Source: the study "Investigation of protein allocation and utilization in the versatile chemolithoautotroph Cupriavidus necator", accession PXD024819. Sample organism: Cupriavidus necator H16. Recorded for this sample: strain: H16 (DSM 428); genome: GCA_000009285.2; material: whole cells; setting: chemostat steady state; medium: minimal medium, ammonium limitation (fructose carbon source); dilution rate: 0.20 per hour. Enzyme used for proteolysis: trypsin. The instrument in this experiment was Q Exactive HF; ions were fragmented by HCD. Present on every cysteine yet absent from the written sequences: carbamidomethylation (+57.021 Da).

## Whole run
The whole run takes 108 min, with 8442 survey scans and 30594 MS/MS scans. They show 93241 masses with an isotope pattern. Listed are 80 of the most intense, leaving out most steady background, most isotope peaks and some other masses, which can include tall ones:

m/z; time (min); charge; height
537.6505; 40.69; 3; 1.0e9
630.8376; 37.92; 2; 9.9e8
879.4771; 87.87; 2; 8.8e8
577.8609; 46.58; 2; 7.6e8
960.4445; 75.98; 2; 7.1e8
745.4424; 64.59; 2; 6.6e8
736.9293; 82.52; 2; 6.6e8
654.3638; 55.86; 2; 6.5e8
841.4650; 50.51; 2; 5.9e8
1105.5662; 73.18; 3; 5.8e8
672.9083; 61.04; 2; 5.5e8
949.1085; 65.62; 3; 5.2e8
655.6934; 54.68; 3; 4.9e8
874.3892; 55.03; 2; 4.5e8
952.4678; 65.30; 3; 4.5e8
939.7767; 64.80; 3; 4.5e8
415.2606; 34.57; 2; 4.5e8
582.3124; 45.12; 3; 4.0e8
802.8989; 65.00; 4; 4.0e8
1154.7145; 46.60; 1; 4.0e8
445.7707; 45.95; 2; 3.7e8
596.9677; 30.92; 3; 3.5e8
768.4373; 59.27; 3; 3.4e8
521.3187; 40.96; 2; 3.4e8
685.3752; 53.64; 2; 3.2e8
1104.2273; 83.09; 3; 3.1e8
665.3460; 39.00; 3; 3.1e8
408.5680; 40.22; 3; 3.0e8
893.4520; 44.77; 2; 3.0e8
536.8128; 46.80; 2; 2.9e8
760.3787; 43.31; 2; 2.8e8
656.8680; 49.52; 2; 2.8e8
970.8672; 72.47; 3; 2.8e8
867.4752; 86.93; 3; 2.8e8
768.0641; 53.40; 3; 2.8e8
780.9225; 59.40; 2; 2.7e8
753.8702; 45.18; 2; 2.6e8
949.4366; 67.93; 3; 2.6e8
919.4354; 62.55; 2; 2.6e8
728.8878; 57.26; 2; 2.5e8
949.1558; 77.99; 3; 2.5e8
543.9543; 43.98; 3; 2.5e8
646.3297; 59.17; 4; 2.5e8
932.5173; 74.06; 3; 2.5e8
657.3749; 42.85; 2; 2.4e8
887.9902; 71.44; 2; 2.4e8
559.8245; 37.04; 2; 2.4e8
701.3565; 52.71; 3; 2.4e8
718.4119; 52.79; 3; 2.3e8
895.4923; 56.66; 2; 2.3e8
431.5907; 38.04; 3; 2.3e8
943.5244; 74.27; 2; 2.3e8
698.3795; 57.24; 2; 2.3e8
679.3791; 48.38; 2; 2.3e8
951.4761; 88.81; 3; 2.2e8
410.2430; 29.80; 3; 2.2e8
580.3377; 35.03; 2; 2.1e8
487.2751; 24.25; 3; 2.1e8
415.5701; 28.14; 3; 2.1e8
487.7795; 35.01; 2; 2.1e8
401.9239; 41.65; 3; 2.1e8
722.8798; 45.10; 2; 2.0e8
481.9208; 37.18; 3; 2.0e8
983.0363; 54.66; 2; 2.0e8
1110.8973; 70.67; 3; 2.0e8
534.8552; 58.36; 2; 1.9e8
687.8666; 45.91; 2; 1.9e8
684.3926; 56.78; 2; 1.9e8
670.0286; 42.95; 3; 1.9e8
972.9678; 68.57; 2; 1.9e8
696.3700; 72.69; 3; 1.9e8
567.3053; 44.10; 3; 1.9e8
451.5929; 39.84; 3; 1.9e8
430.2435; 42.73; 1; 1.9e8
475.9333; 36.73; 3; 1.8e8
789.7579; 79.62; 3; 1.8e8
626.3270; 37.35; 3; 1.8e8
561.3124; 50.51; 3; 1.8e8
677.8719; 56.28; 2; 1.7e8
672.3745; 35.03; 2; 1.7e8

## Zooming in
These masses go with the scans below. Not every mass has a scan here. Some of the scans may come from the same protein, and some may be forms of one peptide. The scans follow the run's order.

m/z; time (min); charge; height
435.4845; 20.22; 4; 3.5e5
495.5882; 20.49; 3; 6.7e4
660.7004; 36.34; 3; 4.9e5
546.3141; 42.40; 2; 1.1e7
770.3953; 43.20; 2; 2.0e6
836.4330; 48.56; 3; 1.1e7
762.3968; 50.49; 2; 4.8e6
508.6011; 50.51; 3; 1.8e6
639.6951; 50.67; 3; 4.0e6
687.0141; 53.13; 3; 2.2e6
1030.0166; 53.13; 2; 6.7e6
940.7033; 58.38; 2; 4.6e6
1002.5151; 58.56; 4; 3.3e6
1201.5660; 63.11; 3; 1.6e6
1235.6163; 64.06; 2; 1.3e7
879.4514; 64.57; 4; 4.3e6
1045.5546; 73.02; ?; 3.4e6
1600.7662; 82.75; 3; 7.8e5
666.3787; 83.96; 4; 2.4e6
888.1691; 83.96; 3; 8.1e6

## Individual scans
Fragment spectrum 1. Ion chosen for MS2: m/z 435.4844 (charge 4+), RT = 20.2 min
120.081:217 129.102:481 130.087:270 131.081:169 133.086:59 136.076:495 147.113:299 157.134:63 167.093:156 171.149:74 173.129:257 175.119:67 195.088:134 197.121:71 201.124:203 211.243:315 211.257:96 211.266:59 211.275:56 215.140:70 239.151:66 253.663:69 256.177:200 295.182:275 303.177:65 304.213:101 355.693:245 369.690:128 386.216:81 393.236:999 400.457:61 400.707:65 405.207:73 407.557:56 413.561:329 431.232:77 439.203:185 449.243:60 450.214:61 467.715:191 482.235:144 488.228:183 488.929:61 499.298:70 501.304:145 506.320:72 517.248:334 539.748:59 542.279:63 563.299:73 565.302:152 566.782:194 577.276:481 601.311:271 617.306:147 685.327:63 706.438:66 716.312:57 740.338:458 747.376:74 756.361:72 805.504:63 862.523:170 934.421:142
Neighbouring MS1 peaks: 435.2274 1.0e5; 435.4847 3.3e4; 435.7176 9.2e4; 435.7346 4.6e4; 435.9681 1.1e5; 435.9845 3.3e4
Peak identities:
b2-NH3 2+: 120.081
y1-H2O: 129.102
y1-NH3: 130.087
immonium Y: 136.076
y1: 147.113
internal GH-CO: 167.093
internal TV-CO: 173.129
internal GH: 195.088
b3 2+: 197.121
internal TV: 201.124
internal IT: 215.140
b2-NH3: 239.151
b4 2+: 253.663
b2: 256.177
b5-H2O 2+: 295.182
b3: 393.236
parent-NH3 4+: 431.232
y8 2+: 439.203
y9 2+: 467.715
b4: 506.320
y10 2+: 517.248
y11 2+: 566.782
y6: 577.276
y12 2+: 617.306
b6: 706.438
y7: 740.338
b14 2+: 747.376
b7: 805.504
b8: 862.523
y9: 934.421
What it could be:
1. VRHITVVGHYGCGGVK 99%
Source protein: Carbonic anhydrase 2 (can, Q0KFA0)

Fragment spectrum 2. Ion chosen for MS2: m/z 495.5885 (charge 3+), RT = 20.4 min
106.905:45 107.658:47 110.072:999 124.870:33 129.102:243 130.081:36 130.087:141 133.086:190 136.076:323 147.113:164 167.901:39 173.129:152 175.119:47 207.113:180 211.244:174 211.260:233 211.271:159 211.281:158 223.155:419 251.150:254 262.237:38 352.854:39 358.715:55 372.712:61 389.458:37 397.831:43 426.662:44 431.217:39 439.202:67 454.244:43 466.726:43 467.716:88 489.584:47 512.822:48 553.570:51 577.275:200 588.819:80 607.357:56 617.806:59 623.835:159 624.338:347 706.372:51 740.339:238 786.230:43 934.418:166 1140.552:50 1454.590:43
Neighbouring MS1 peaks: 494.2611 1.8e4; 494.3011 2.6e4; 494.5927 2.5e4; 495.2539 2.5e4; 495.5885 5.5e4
Peak identities:
immonium H: 110.072
y1-H2O: 129.102
y1-NH3: 130.087
immonium Y: 136.076
y1: 147.113
a2: 223.155
b2: 251.150
b7 2+: 372.712
y8 2+: 439.202
b8 2+: 454.244
y9 2+: 467.716
parent-NH3 3+: 489.584
y6: 577.275
b6: 607.357
y7: 740.339
y9: 934.418
What it could be:
1. HITVVGHYGCGGVK at M+1 90%
Source protein: Carbonic anhydrase 2 (can, Q0KFA0)

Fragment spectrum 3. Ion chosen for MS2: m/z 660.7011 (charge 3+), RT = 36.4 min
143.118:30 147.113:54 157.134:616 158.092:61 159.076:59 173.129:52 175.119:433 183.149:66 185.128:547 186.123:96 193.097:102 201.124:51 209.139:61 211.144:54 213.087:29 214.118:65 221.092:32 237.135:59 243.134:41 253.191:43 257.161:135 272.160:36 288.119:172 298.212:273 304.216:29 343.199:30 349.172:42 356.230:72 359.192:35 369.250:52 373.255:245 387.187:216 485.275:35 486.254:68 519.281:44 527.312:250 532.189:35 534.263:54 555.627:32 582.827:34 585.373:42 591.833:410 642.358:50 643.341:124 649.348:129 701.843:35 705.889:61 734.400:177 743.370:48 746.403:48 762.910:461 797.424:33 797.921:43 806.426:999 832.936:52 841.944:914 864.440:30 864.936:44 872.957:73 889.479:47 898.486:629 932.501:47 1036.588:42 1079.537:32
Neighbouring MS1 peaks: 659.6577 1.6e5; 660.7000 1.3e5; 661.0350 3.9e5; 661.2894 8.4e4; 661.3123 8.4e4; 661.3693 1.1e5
Peak identities:
a2: 157.134
y1-NH3: 158.092
internal AS: 159.076
y1: 175.119
b2: 185.128
y3-H2O 2+: 186.123
internal LAS: 272.160
b3: 298.212
b4: 369.250
y9 2+: 527.312
y10-H2O 2+: 582.827
y5: 585.373
y10 2+: 591.833
y11 2+: 649.348
y12 2+: 705.889
y13 2+: 734.400
y14 2+: 762.910
y15-H2O 2+: 797.424
y15-H2O 2+ 13C: 797.921
y15 2+: 806.426
y16-H2O 2+: 832.936
y16 2+: 841.944
y17-H2O 2+: 889.479
y17 2+: 898.486
y9-NH3: 1036.588
What it could be:
1. AILASGGLDEPSQRPVLTR 99%
Source protein: Response regulator transcription factor (H16_B2087, Q0JZF5)

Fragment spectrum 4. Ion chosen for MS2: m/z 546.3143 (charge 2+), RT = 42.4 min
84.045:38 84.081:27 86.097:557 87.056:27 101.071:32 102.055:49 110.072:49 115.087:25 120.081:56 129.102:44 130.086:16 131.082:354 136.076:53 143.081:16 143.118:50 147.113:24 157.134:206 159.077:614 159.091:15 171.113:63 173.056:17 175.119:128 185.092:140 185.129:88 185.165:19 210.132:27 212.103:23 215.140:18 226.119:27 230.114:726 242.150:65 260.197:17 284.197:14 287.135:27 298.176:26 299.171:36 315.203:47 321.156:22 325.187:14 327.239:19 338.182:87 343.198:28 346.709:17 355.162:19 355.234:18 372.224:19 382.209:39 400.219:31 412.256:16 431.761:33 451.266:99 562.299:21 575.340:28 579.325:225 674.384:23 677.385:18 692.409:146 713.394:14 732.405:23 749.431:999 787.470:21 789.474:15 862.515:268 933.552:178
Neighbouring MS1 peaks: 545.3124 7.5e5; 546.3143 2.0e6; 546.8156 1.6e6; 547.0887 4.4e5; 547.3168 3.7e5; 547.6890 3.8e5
Peak identities:
immonium Q-NH3: 84.045
immonium L/I: 86.097
immonium Q: 101.071
internal AA-CO: 115.087
a2: 131.082
immonium Y: 136.076
internal AA: 143.081
internal LG-CO: 143.118
internal AL-CO: 157.134
b2: 159.077
internal LG: 171.113
y1: 175.119
internal AL: 185.129
b3-H2O: 212.103
b3: 230.114
internal LQ: 242.150
internal LGL: 284.197
internal GLQ: 299.171
a4: 315.203
y2-NH3: 321.156
b4-H2O: 325.187
y2: 338.182
b4: 343.198
y5 2+: 346.709
internal LQL: 355.234
a5: 372.224
b5-H2O: 382.209
b5: 400.219
internal LGLQ: 412.256
y7 2+: 431.761
y3: 451.266
y4-NH3: 562.299
y4: 579.325
y5: 692.409
y6-NH3: 732.405
y6: 749.431
y7: 862.515
y8: 933.552
What it could be:
1. SAALGLQLYR 99%
Source protein: Imidazole glycerol phosphate synthase subunit HisH (hisH, A0AAE6DHJ5)

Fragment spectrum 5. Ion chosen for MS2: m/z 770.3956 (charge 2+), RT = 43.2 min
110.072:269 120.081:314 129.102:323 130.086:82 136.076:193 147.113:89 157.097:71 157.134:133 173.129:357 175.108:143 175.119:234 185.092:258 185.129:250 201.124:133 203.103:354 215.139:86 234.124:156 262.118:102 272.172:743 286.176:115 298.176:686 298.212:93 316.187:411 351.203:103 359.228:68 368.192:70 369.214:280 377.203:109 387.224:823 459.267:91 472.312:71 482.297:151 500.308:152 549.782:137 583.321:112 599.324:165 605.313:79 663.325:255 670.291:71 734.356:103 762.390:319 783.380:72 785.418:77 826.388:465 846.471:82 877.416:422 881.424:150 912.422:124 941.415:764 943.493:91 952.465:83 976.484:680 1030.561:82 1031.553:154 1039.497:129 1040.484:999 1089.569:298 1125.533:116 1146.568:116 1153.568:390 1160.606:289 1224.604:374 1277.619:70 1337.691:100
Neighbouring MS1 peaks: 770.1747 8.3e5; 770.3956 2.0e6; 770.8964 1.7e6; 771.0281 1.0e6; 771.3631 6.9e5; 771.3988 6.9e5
Peak identities:
immonium Y: 136.076
internal IA-CO: 157.134
a2: 175.108
y1: 175.119
b2-H2O: 185.092
internal IA: 185.129
b2: 203.103
internal TI: 215.139
internal TIA: 286.176
b3-H2O: 298.176
internal IAI: 298.212
b3: 316.187
a4: 359.228
b4-H2O: 369.214
b4: 387.224
y4: 459.267
a5: 472.312
b5-H2O: 482.297
b5: 500.308
y6-CH4SO: 599.324
y6: 663.325
y7-CH4SO: 762.390
y7: 826.388
y8-CH4SO: 877.416
y8: 941.415
y9-CH4SO: 976.484
y9: 1040.484
y10-CH4SO: 1089.569
y10: 1153.568
y11-CH4SO: 1160.606
y11: 1224.604
y12: 1337.691
What it could be:
1. TTIAIVDYGM[Oxidation]GNLR 99%
Source protein: Imidazole glycerol phosphate synthase subunit HisH (hisH, A0AAE6DHJ5)

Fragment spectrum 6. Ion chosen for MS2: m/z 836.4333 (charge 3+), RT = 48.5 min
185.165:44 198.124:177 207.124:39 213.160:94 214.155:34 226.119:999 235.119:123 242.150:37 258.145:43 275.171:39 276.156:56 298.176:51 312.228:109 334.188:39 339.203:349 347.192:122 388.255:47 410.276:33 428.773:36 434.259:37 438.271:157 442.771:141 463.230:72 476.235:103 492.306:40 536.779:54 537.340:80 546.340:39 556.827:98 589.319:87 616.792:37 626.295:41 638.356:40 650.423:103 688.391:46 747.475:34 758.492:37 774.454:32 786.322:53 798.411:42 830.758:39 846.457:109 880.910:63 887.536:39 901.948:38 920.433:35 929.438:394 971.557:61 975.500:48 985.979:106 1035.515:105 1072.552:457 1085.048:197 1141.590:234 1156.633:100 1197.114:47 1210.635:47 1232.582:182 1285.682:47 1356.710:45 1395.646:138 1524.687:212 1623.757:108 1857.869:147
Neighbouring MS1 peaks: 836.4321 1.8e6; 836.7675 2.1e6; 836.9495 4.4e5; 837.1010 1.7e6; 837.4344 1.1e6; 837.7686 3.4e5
Peak identities:
internal IV-CO: 185.165
a2: 198.124
internal PH-CO: 207.124
internal IV: 213.160
internal QI-CO: 214.155
b2: 226.119
internal PH: 235.119
internal QI: 242.150
y2-H2O: 258.145
y2: 276.156
internal IVV: 312.228
internal PHV: 334.188
b3: 339.203
y3: 347.192
a4: 410.276
b8-NH3 2+: 434.259
b4: 438.271
b8 2+: 442.771
internal PHVE: 463.230
y4: 476.235
b9 2+: 492.306
y10 2+: 536.779
b5: 537.340
b10 2+: 556.827
y5: 589.319
y11 2+: 616.792
internal PHVEY: 626.295
b11 2+: 638.356
b6: 650.423
y6: 688.391
b7: 747.475
internal PHVEYC: 786.322
parent-NH3 3+: 830.758
y8: 846.457
y15 2+: 880.910
b16-NH3 2+: 901.948
y16-H2O 2+: 920.433
y16 2+: 929.438
y9: 975.500
y17 2+: 985.979
y18 2+: 1035.515
y10: 1072.552
y19 2+: 1085.048
y20 2+: 1141.590
y21-NH3 2+: 1197.114
y11: 1232.582
y12: 1395.646
y13: 1524.687
y14: 1623.757
y16: 1857.869
What it could be:
1. PQIVVLPHVEYCPEGTVIEAEK 99%
Source protein: 2Fe-2S ferredoxin (fdx, Q0KCG6)

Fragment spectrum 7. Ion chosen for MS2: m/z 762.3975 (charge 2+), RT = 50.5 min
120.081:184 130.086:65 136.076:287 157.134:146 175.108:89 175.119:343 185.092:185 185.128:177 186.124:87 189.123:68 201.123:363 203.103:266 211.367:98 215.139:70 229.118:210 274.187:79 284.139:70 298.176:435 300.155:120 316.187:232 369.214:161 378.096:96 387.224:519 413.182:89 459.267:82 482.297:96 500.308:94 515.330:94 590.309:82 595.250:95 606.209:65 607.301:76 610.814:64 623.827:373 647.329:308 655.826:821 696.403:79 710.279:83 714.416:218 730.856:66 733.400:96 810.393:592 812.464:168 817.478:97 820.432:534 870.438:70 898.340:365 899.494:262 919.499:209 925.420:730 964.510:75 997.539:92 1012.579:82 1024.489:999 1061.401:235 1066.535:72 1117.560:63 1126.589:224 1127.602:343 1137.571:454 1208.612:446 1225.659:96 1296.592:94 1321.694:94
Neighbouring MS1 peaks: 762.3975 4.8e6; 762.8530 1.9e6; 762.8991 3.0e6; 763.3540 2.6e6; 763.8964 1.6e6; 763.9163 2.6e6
Relative to scan 5, the neutral mass is about 16.00 Da lighter. Recurring here: that scan's b2, b3, b4, b5, y1 and y4. Moved by the same mass: that scan's y6 to 647.329, y7 to 810.393, y8 to 925.420, y9 to 1024.489, y10 to 1137.571.
Peak identities:
immonium Y: 136.076
internal IA-CO: 157.134
a2: 175.108
y1: 175.119
b2-H2O: 185.092
internal IA: 185.128
b2: 203.103
internal TI: 215.139
b3-H2O: 298.176
b3: 316.187
b4-H2O: 369.214
b4: 387.224
y4: 459.267
b5-H2O: 482.297
b5: 500.308
y5: 590.309
y6: 647.329
y7: 810.393
y8: 925.420
y9: 1024.489
y10: 1137.571
y11: 1208.612
y12: 1321.694
What it could be:
1. TTIAIVDYGMGNLR 99%
Source protein: Imidazole glycerol phosphate synthase subunit HisH (hisH, A0AAE6DHJ5)

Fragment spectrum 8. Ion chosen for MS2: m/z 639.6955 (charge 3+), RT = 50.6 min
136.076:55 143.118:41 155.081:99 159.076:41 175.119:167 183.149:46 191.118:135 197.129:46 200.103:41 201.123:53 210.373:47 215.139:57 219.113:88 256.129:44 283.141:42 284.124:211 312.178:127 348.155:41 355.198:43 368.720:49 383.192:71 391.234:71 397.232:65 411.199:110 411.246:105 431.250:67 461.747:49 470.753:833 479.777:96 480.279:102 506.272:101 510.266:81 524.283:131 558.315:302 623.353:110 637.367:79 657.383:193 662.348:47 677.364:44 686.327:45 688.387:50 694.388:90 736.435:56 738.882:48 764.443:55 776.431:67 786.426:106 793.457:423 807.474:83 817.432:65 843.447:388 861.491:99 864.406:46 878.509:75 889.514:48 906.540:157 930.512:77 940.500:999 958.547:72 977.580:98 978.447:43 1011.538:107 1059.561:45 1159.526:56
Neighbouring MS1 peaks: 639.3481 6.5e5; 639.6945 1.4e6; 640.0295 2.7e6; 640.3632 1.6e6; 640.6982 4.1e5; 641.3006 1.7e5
Peak identities:
internal PG: 155.081
y1: 175.119
b2: 197.129
internal PAN: 283.141
internal PGE: 284.124
y2: 312.178
internal PGEV: 383.192
internal PANQ: 411.199
y3: 411.246
y8-H2O 2+: 461.747
y8 2+: 470.753
y9 2+: 506.272
b5: 510.266
internal PANQI: 524.283
y4: 558.315
b6: 623.353
internal PANQIL: 637.367
y5: 657.383
b7: 736.435
b8-NH3: 776.431
y6: 786.426
b8: 793.457
y7: 843.447
b9-NH3: 889.514
b9: 906.540
y8: 940.500
b10: 977.580
y9: 1011.538
What it could be:
1. VPANQILGLAPGEVFVHR 95%
Source protein: Carbonic anhydrase 2 (can, Q0KFA0)

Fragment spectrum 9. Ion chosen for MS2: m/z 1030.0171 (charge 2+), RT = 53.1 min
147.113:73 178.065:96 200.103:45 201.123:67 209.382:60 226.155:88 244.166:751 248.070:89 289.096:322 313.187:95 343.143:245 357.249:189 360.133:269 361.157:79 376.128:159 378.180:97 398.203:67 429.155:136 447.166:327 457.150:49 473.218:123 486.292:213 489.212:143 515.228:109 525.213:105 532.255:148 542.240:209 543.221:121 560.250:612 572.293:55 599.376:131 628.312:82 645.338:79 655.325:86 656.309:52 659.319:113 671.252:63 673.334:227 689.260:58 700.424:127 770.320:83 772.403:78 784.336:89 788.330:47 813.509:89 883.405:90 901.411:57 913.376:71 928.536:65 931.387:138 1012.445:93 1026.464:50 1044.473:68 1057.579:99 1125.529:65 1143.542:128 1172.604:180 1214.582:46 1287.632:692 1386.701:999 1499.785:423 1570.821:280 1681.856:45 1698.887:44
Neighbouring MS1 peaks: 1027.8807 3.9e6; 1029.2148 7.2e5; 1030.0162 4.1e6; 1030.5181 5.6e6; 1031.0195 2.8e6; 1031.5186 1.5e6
Peak identities:
y1: 147.113
internal QA: 200.103
b2: 201.123
y2-H2O: 226.155
y2: 244.166
internal SC: 248.070
internal CQ: 289.096
internal QAI: 313.187
b3-H2O: 343.143
y3: 357.249
internal CQA: 360.133
b3: 361.157
internal SCQ: 376.128
internal SCQA: 447.166
internal CQAI: 473.218
y4: 486.292
b4: 489.212
a5: 532.255
b5-H2O: 542.240
b5-NH3: 543.221
b5: 560.250
y5: 599.376
a6: 645.338
b6-H2O: 655.325
b6-NH3: 656.309
b6: 673.334
y6: 700.424
b7: 772.403
y7: 813.509
y8: 928.536
y9: 1057.579
y10: 1172.604
y11: 1287.632
y12: 1386.701
y13: 1499.785
y14: 1570.821
y15-NH3: 1681.856
y15: 1698.887
What it could be:
1. LSCQAIVDDEDLTIEIPK 99%
Source protein: 2Fe-2S ferredoxin (fdx, Q0KCG6)

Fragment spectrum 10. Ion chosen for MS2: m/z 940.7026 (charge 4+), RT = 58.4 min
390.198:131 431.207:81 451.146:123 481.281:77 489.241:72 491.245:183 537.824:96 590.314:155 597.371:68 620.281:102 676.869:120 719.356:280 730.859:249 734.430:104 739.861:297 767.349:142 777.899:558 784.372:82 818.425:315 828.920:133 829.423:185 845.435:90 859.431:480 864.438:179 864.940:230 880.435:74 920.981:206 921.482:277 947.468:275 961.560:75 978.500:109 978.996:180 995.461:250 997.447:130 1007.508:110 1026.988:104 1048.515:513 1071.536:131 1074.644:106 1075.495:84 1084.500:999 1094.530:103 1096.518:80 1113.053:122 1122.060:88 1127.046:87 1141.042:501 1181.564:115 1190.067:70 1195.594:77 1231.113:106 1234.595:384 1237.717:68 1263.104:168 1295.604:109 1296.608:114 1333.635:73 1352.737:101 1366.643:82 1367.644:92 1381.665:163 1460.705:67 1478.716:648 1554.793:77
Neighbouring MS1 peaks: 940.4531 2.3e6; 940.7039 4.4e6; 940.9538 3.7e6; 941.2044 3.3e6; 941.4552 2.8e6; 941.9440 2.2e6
Peak identities:
y4: 390.198
internal PFW: 431.207
internal YGDD: 451.146
b9 2+: 481.281
y5: 491.245
b10 2+: 537.824
y6: 590.314
b5: 597.371
b12 2+: 676.869
y7: 719.356
y13-H2O 2+: 730.859
b6: 734.430
y13 2+: 739.861
b14 2+: 777.899
y8: 818.425
b15 2+: 859.431
y9: 947.468
b9: 961.560
b18 2+: 1026.988
y10: 1048.515
b10: 1074.644
b19-H2O 2+: 1075.495
b19 2+: 1084.500
b20 2+: 1141.042
y11: 1234.595
b22 2+: 1263.104
b12: 1352.737
y12: 1381.665
y13-H2O: 1460.705
y13: 1478.716
b14: 1554.793
What it could be:
1. RLVVEHGGLLYDSDYYGDDLPFWTEVEVTGGEK at M+1 99%
Source protein: Chitooligosaccharide deacetylase (H16_B2483, Q0JYA9)

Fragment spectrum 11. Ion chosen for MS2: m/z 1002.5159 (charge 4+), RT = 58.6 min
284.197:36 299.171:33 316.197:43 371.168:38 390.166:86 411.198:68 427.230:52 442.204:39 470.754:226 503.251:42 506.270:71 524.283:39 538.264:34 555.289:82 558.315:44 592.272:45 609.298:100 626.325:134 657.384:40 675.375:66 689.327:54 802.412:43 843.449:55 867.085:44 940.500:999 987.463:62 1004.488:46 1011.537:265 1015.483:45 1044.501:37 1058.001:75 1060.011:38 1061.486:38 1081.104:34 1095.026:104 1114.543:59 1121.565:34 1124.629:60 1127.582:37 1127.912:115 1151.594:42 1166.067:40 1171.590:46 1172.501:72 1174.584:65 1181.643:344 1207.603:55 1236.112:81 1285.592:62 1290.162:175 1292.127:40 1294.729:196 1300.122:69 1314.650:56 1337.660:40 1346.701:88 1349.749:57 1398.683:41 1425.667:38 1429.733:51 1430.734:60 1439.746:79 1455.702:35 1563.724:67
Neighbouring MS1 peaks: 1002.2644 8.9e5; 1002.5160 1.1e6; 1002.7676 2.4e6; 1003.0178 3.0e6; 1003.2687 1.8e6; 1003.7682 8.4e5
Peak identities:
internal ILG: 284.197
b3: 299.171
internal NQQ: 371.168
internal PEY: 390.166
internal PANQ: 411.198
b4: 427.230
internal ANQQ: 442.204
y8 2+: 470.754
internal PEYL: 503.251
y9 2+: 506.270
internal PANQI: 524.283
b5-NH3: 538.264
b5: 555.289
y4: 558.315
b6-NH3: 609.298
b6: 626.325
y5: 657.384
internal PEYLW: 689.327
internal PEYLWI: 802.412
y7: 843.449
y8: 940.500
y9: 1011.537
b9: 1015.483
b19 2+: 1095.026
y10: 1124.629
y30 3+: 1127.582
y30 3+ 13C: 1127.912
y11: 1181.643
y24 2+: 1290.162
y12: 1294.729
b23 2+: 1300.122
b11: 1314.650
y25 2+: 1346.701
y26-H2O 2+: 1430.734
y26 2+: 1439.746
What it could be:
1. LANQQAPEYLWIGCSDSRVPANQILGLAPGEVFVHR at M+1 99%
Source protein: Carbonic anhydrase 2 (can, Q0KFA0)

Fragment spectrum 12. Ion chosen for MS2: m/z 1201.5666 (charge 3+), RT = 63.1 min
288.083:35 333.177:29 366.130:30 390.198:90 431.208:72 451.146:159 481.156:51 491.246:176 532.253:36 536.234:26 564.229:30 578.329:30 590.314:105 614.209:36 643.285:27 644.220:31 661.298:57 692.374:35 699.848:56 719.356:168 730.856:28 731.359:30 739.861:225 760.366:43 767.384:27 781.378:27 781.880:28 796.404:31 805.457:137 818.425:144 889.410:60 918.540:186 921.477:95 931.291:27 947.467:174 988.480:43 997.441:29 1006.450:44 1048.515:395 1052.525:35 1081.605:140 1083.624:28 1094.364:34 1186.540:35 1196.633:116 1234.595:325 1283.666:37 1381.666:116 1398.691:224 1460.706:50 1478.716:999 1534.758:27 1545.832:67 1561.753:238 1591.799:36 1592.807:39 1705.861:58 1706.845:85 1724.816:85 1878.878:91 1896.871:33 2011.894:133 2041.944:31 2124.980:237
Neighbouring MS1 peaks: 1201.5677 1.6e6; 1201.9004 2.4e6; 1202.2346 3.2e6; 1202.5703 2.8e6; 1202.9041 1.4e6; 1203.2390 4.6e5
Peak identities:
internal GDD: 288.083
y3: 333.177
internal YDS: 366.130
y4: 390.198
internal PFW: 431.208
internal YGDD: 451.146
internal YDSD: 481.156
y5: 491.246
internal PFWT: 532.253
b5: 578.329
y6: 590.314
internal PFWTE: 661.298
b7: 692.374
b13 2+: 699.848
y7: 719.356
y13-H2O 2+: 730.856
y13-H2O 2+ 13C: 731.359
y13 2+: 739.861
internal PFWTEV: 760.366
b14 2+: 781.378
b14 2+ 13C: 781.880
y14 2+: 796.404
b8: 805.457
y8: 818.425
b9: 918.540
y9: 947.467
b18-H2O 2+: 997.441
b18 2+: 1006.450
y10: 1048.515
b10: 1081.605
b11: 1196.633
y11: 1234.595
b12: 1283.666
y12: 1381.666
b13: 1398.691
y13-H2O: 1460.706
y13: 1478.716
b14: 1561.753
y14: 1591.799
y14 13C: 1592.807
b15: 1724.816
y17: 1878.878
b17: 1896.871
b18: 2011.894
y18: 2041.944
b19: 2124.980
What it could be:
1. LVVEHGGLLYDSDYYGDDLPFWTEVEVTGGEK 99%
Source protein: Chitooligosaccharide deacetylase (H16_B2483, Q0JYA9)

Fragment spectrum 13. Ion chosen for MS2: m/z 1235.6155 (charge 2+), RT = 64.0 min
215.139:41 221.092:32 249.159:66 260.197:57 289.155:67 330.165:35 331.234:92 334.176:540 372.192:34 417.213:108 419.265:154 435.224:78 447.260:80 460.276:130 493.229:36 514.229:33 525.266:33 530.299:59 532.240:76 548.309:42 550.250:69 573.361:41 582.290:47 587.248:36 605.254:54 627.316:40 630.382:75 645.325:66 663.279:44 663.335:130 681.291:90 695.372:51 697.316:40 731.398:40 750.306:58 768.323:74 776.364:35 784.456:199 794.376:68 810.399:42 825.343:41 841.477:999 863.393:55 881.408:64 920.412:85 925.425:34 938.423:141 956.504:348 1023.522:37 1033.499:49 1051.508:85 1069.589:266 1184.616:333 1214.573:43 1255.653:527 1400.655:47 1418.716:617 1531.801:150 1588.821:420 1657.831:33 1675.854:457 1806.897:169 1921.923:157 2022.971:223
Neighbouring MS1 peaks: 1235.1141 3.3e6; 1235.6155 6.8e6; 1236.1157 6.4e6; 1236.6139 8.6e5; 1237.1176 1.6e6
Peak identities:
internal IT: 215.139
internal GY: 221.092
y2: 260.197
internal ITD: 330.165
y3: 331.234
b3: 334.176
a4: 419.265
internal GYIT: 435.224
b4: 447.260
y4: 460.276
internal YITD: 493.229
internal PGGLEA: 525.266
b5-H2O: 530.299
b5: 548.309
y5: 573.361
y6: 630.382
b6-H2O: 645.325
b6: 663.335
b7-H2O: 776.364
y8: 784.456
b7: 794.376
y9: 841.477
b8-H2O: 863.393
b8: 881.408
b9-H2O: 920.412
b9: 938.423
y10: 956.504
a10: 1023.522
b10-H2O: 1033.499
b10: 1051.508
y11: 1069.589
y12: 1184.616
b11: 1214.573
y13: 1255.653
y14: 1418.716
y15: 1531.801
y16: 1588.821
y17-H2O: 1657.831
y17: 1675.854
y18: 1806.897
y19: 1921.923
y20: 2022.971
What it could be:
1. IGYITDMSGLYADIDGPGGLEAIK at M+1 99%
Source protein: ABC transporter substrate-binding protein (H16_A3660, Q0K5K4)

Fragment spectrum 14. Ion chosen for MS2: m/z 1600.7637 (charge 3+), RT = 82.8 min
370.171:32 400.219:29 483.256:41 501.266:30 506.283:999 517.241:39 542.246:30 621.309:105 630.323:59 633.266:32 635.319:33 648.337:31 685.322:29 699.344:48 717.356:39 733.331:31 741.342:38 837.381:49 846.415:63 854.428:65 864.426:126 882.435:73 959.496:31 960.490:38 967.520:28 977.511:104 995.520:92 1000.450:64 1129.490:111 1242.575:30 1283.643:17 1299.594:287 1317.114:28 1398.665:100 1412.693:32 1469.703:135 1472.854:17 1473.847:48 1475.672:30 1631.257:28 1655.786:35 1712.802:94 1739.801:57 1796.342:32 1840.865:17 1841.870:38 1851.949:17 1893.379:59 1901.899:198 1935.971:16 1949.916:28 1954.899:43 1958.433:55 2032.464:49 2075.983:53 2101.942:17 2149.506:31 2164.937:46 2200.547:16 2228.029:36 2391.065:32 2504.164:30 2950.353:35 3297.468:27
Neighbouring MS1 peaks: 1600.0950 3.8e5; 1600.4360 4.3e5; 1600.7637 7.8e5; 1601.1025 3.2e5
Peak identities: no assignments
What it could be: unassigned

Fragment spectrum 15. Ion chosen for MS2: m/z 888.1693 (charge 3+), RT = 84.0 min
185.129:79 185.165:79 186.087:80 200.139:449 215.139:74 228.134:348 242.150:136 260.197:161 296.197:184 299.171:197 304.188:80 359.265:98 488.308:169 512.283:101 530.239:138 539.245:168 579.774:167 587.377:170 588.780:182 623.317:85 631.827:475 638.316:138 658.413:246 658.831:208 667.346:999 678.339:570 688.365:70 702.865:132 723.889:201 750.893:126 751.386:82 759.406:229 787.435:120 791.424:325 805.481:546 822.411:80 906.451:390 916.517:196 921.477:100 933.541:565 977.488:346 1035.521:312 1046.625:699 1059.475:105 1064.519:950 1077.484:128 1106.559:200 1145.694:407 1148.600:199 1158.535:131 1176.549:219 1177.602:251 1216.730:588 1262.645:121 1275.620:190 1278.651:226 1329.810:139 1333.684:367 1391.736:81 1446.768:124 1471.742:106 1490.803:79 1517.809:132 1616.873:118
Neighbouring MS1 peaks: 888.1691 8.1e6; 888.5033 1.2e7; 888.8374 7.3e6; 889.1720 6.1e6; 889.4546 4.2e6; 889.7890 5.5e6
Peak identities:
internal IA: 185.129
internal AN: 186.087
a2: 200.139
b2: 228.134
internal IQ: 242.150
y2: 260.197
b3: 299.171
y3: 359.265
y4: 488.308
b5: 512.283
y5: 587.377
b12-NH3 2+: 623.317
b12 2+: 631.827
y6: 658.413
b13-NH3 2+: 658.831
b13 2+: 667.346
b14 2+: 723.889
b15-NH3 2+: 750.893
b15 2+: 759.406
y7: 805.481
y8-NH3: 916.517
y8: 933.541
b10: 1035.521
y9: 1046.625
y10: 1145.694
b11: 1148.600
y11: 1216.730
b12: 1262.645
y12: 1329.810
b13: 1333.684
b14: 1446.768
b15: 1517.809
b16: 1616.873
What it could be:
1. NIANVIAHSDLNALAVIQFAVEVLK 99%
Source protein: Carbonic anhydrase 2 (can, Q0KFA0)

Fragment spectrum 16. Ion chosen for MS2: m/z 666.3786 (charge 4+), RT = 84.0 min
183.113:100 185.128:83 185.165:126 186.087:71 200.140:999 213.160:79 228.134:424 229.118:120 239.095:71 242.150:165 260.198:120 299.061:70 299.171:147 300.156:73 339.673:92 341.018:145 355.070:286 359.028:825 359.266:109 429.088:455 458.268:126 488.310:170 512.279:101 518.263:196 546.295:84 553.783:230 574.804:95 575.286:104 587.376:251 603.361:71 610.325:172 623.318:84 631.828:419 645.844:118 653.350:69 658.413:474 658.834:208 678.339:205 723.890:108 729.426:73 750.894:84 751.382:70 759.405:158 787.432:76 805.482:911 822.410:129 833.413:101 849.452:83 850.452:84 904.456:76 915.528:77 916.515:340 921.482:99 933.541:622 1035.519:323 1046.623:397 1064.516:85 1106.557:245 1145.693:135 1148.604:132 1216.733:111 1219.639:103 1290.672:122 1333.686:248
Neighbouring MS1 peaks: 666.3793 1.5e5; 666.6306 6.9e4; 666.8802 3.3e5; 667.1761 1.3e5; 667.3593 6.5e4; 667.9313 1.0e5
The same neutral mass as scan 15, at another charge and at about the same time. Recurring here: that scan's y4, y5, y6, y7, y8, y9, y10 and y11.
Peak identities:
internal IA: 185.128
internal VI-CO: 185.165
internal AN: 186.087
a2: 200.140
internal VI: 213.160
b2: 228.134
internal DL: 229.118
internal IQ: 242.150
y2: 260.198
b3: 299.171
internal AVE: 300.156
y3: 359.266
y8-H2O 2+: 458.268
y4: 488.310
b5: 512.279
b10 2+: 518.263
b11 2+: 574.804
y5: 587.376
b12-NH3 2+: 623.318
b12 2+: 631.828
y6: 658.413
b13-NH3 2+: 658.834
b14 2+: 723.890
b15-NH3 2+: 750.894
b15 2+: 759.405
y7: 805.482
y17 2+: 915.528
y8-NH3: 916.515
y8: 933.541
b10: 1035.519
y9: 1046.623
y10: 1145.693
b11: 1148.604
y11: 1216.733
b13: 1333.686
What it could be:
1. NIANVIAHSDLNALAVIQFAVEVLK 99%
Source protein: Carbonic anhydrase 2 (can, Q0KFA0)

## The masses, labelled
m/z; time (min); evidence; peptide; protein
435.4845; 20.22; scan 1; VRHITVVGHYGCGGVK; can
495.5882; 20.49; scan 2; HITVVGHYGCGGVK at M+1; can
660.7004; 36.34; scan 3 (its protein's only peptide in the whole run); AILASGGLDEPSQRPVLTR; Response regulator transcription factor (Q0JZF5) (rests on one peptide)
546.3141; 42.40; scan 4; SAALGLQLYR; hisH
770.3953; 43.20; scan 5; TTIAIVDYGM[Oxidation]GNLR; hisH
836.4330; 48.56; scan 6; PQIVVLPHVEYCPEGTVIEAEK; fdx
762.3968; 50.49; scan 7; TTIAIVDYGMGNLR; hisH
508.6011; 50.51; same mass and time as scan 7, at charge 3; TTIAIVDYGMGNLR; hisH
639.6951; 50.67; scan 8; VPANQILGLAPGEVFVHR; can
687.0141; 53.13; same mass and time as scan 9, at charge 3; LSCQAIVDDEDLTIEIPK; fdx
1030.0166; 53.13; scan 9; LSCQAIVDDEDLTIEIPK; fdx
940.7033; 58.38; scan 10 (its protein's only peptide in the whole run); RLVVEHGGLLYDSDYYGDDLPFWTEVEVTGGEK at M+1; Chitooligosaccharide deacetylase (Q0JYA9) (rests on one peptide)
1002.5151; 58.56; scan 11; LANQQAPEYLWIGCSDSRVPANQILGLAPGEVFVHR at M+1; can
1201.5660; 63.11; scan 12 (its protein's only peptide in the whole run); LVVEHGGLLYDSDYYGDDLPFWTEVEVTGGEK; Chitooligosaccharide deacetylase (Q0JYA9) (rests on one peptide)
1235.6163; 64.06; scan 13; IGYITDMSGLYADIDGPGGLEAIK at M+1; ABC transporter substrate-binding protein (Q0K5K4)
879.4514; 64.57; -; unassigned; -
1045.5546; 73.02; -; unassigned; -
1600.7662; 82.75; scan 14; unassigned; -
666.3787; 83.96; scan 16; NIANVIAHSDLNALAVIQFAVEVLK; can
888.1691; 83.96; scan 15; NIANVIAHSDLNALAVIQFAVEVLK; can

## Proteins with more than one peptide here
- Scans 1, 2, 8, 11, 15 and 16: 5 peptides of Carbonic anhydrase 2 (can, Q0KFA0). These scans cover residues 30-106 of its 223 residues.
- Scans 4, 5 and 7: 2 peptides of Imidazole glycerol phosphate synthase subunit HisH (hisH, A0AAE6DHJ5). These scans cover residues 3-16 and 202-211 of its 218 residues.
- Scans 6 and 9: 2 peptides of 2Fe-2S ferredoxin (fdx, Q0KCG6). These scans cover residues 2-23 and 85-102 of its 112 residues.
- Scans 10 and 12: 2 peptides of Chitooligosaccharide deacetylase (H16_B2483, Q0JYA9). These scans cover residues 185-217 of its 340 residues.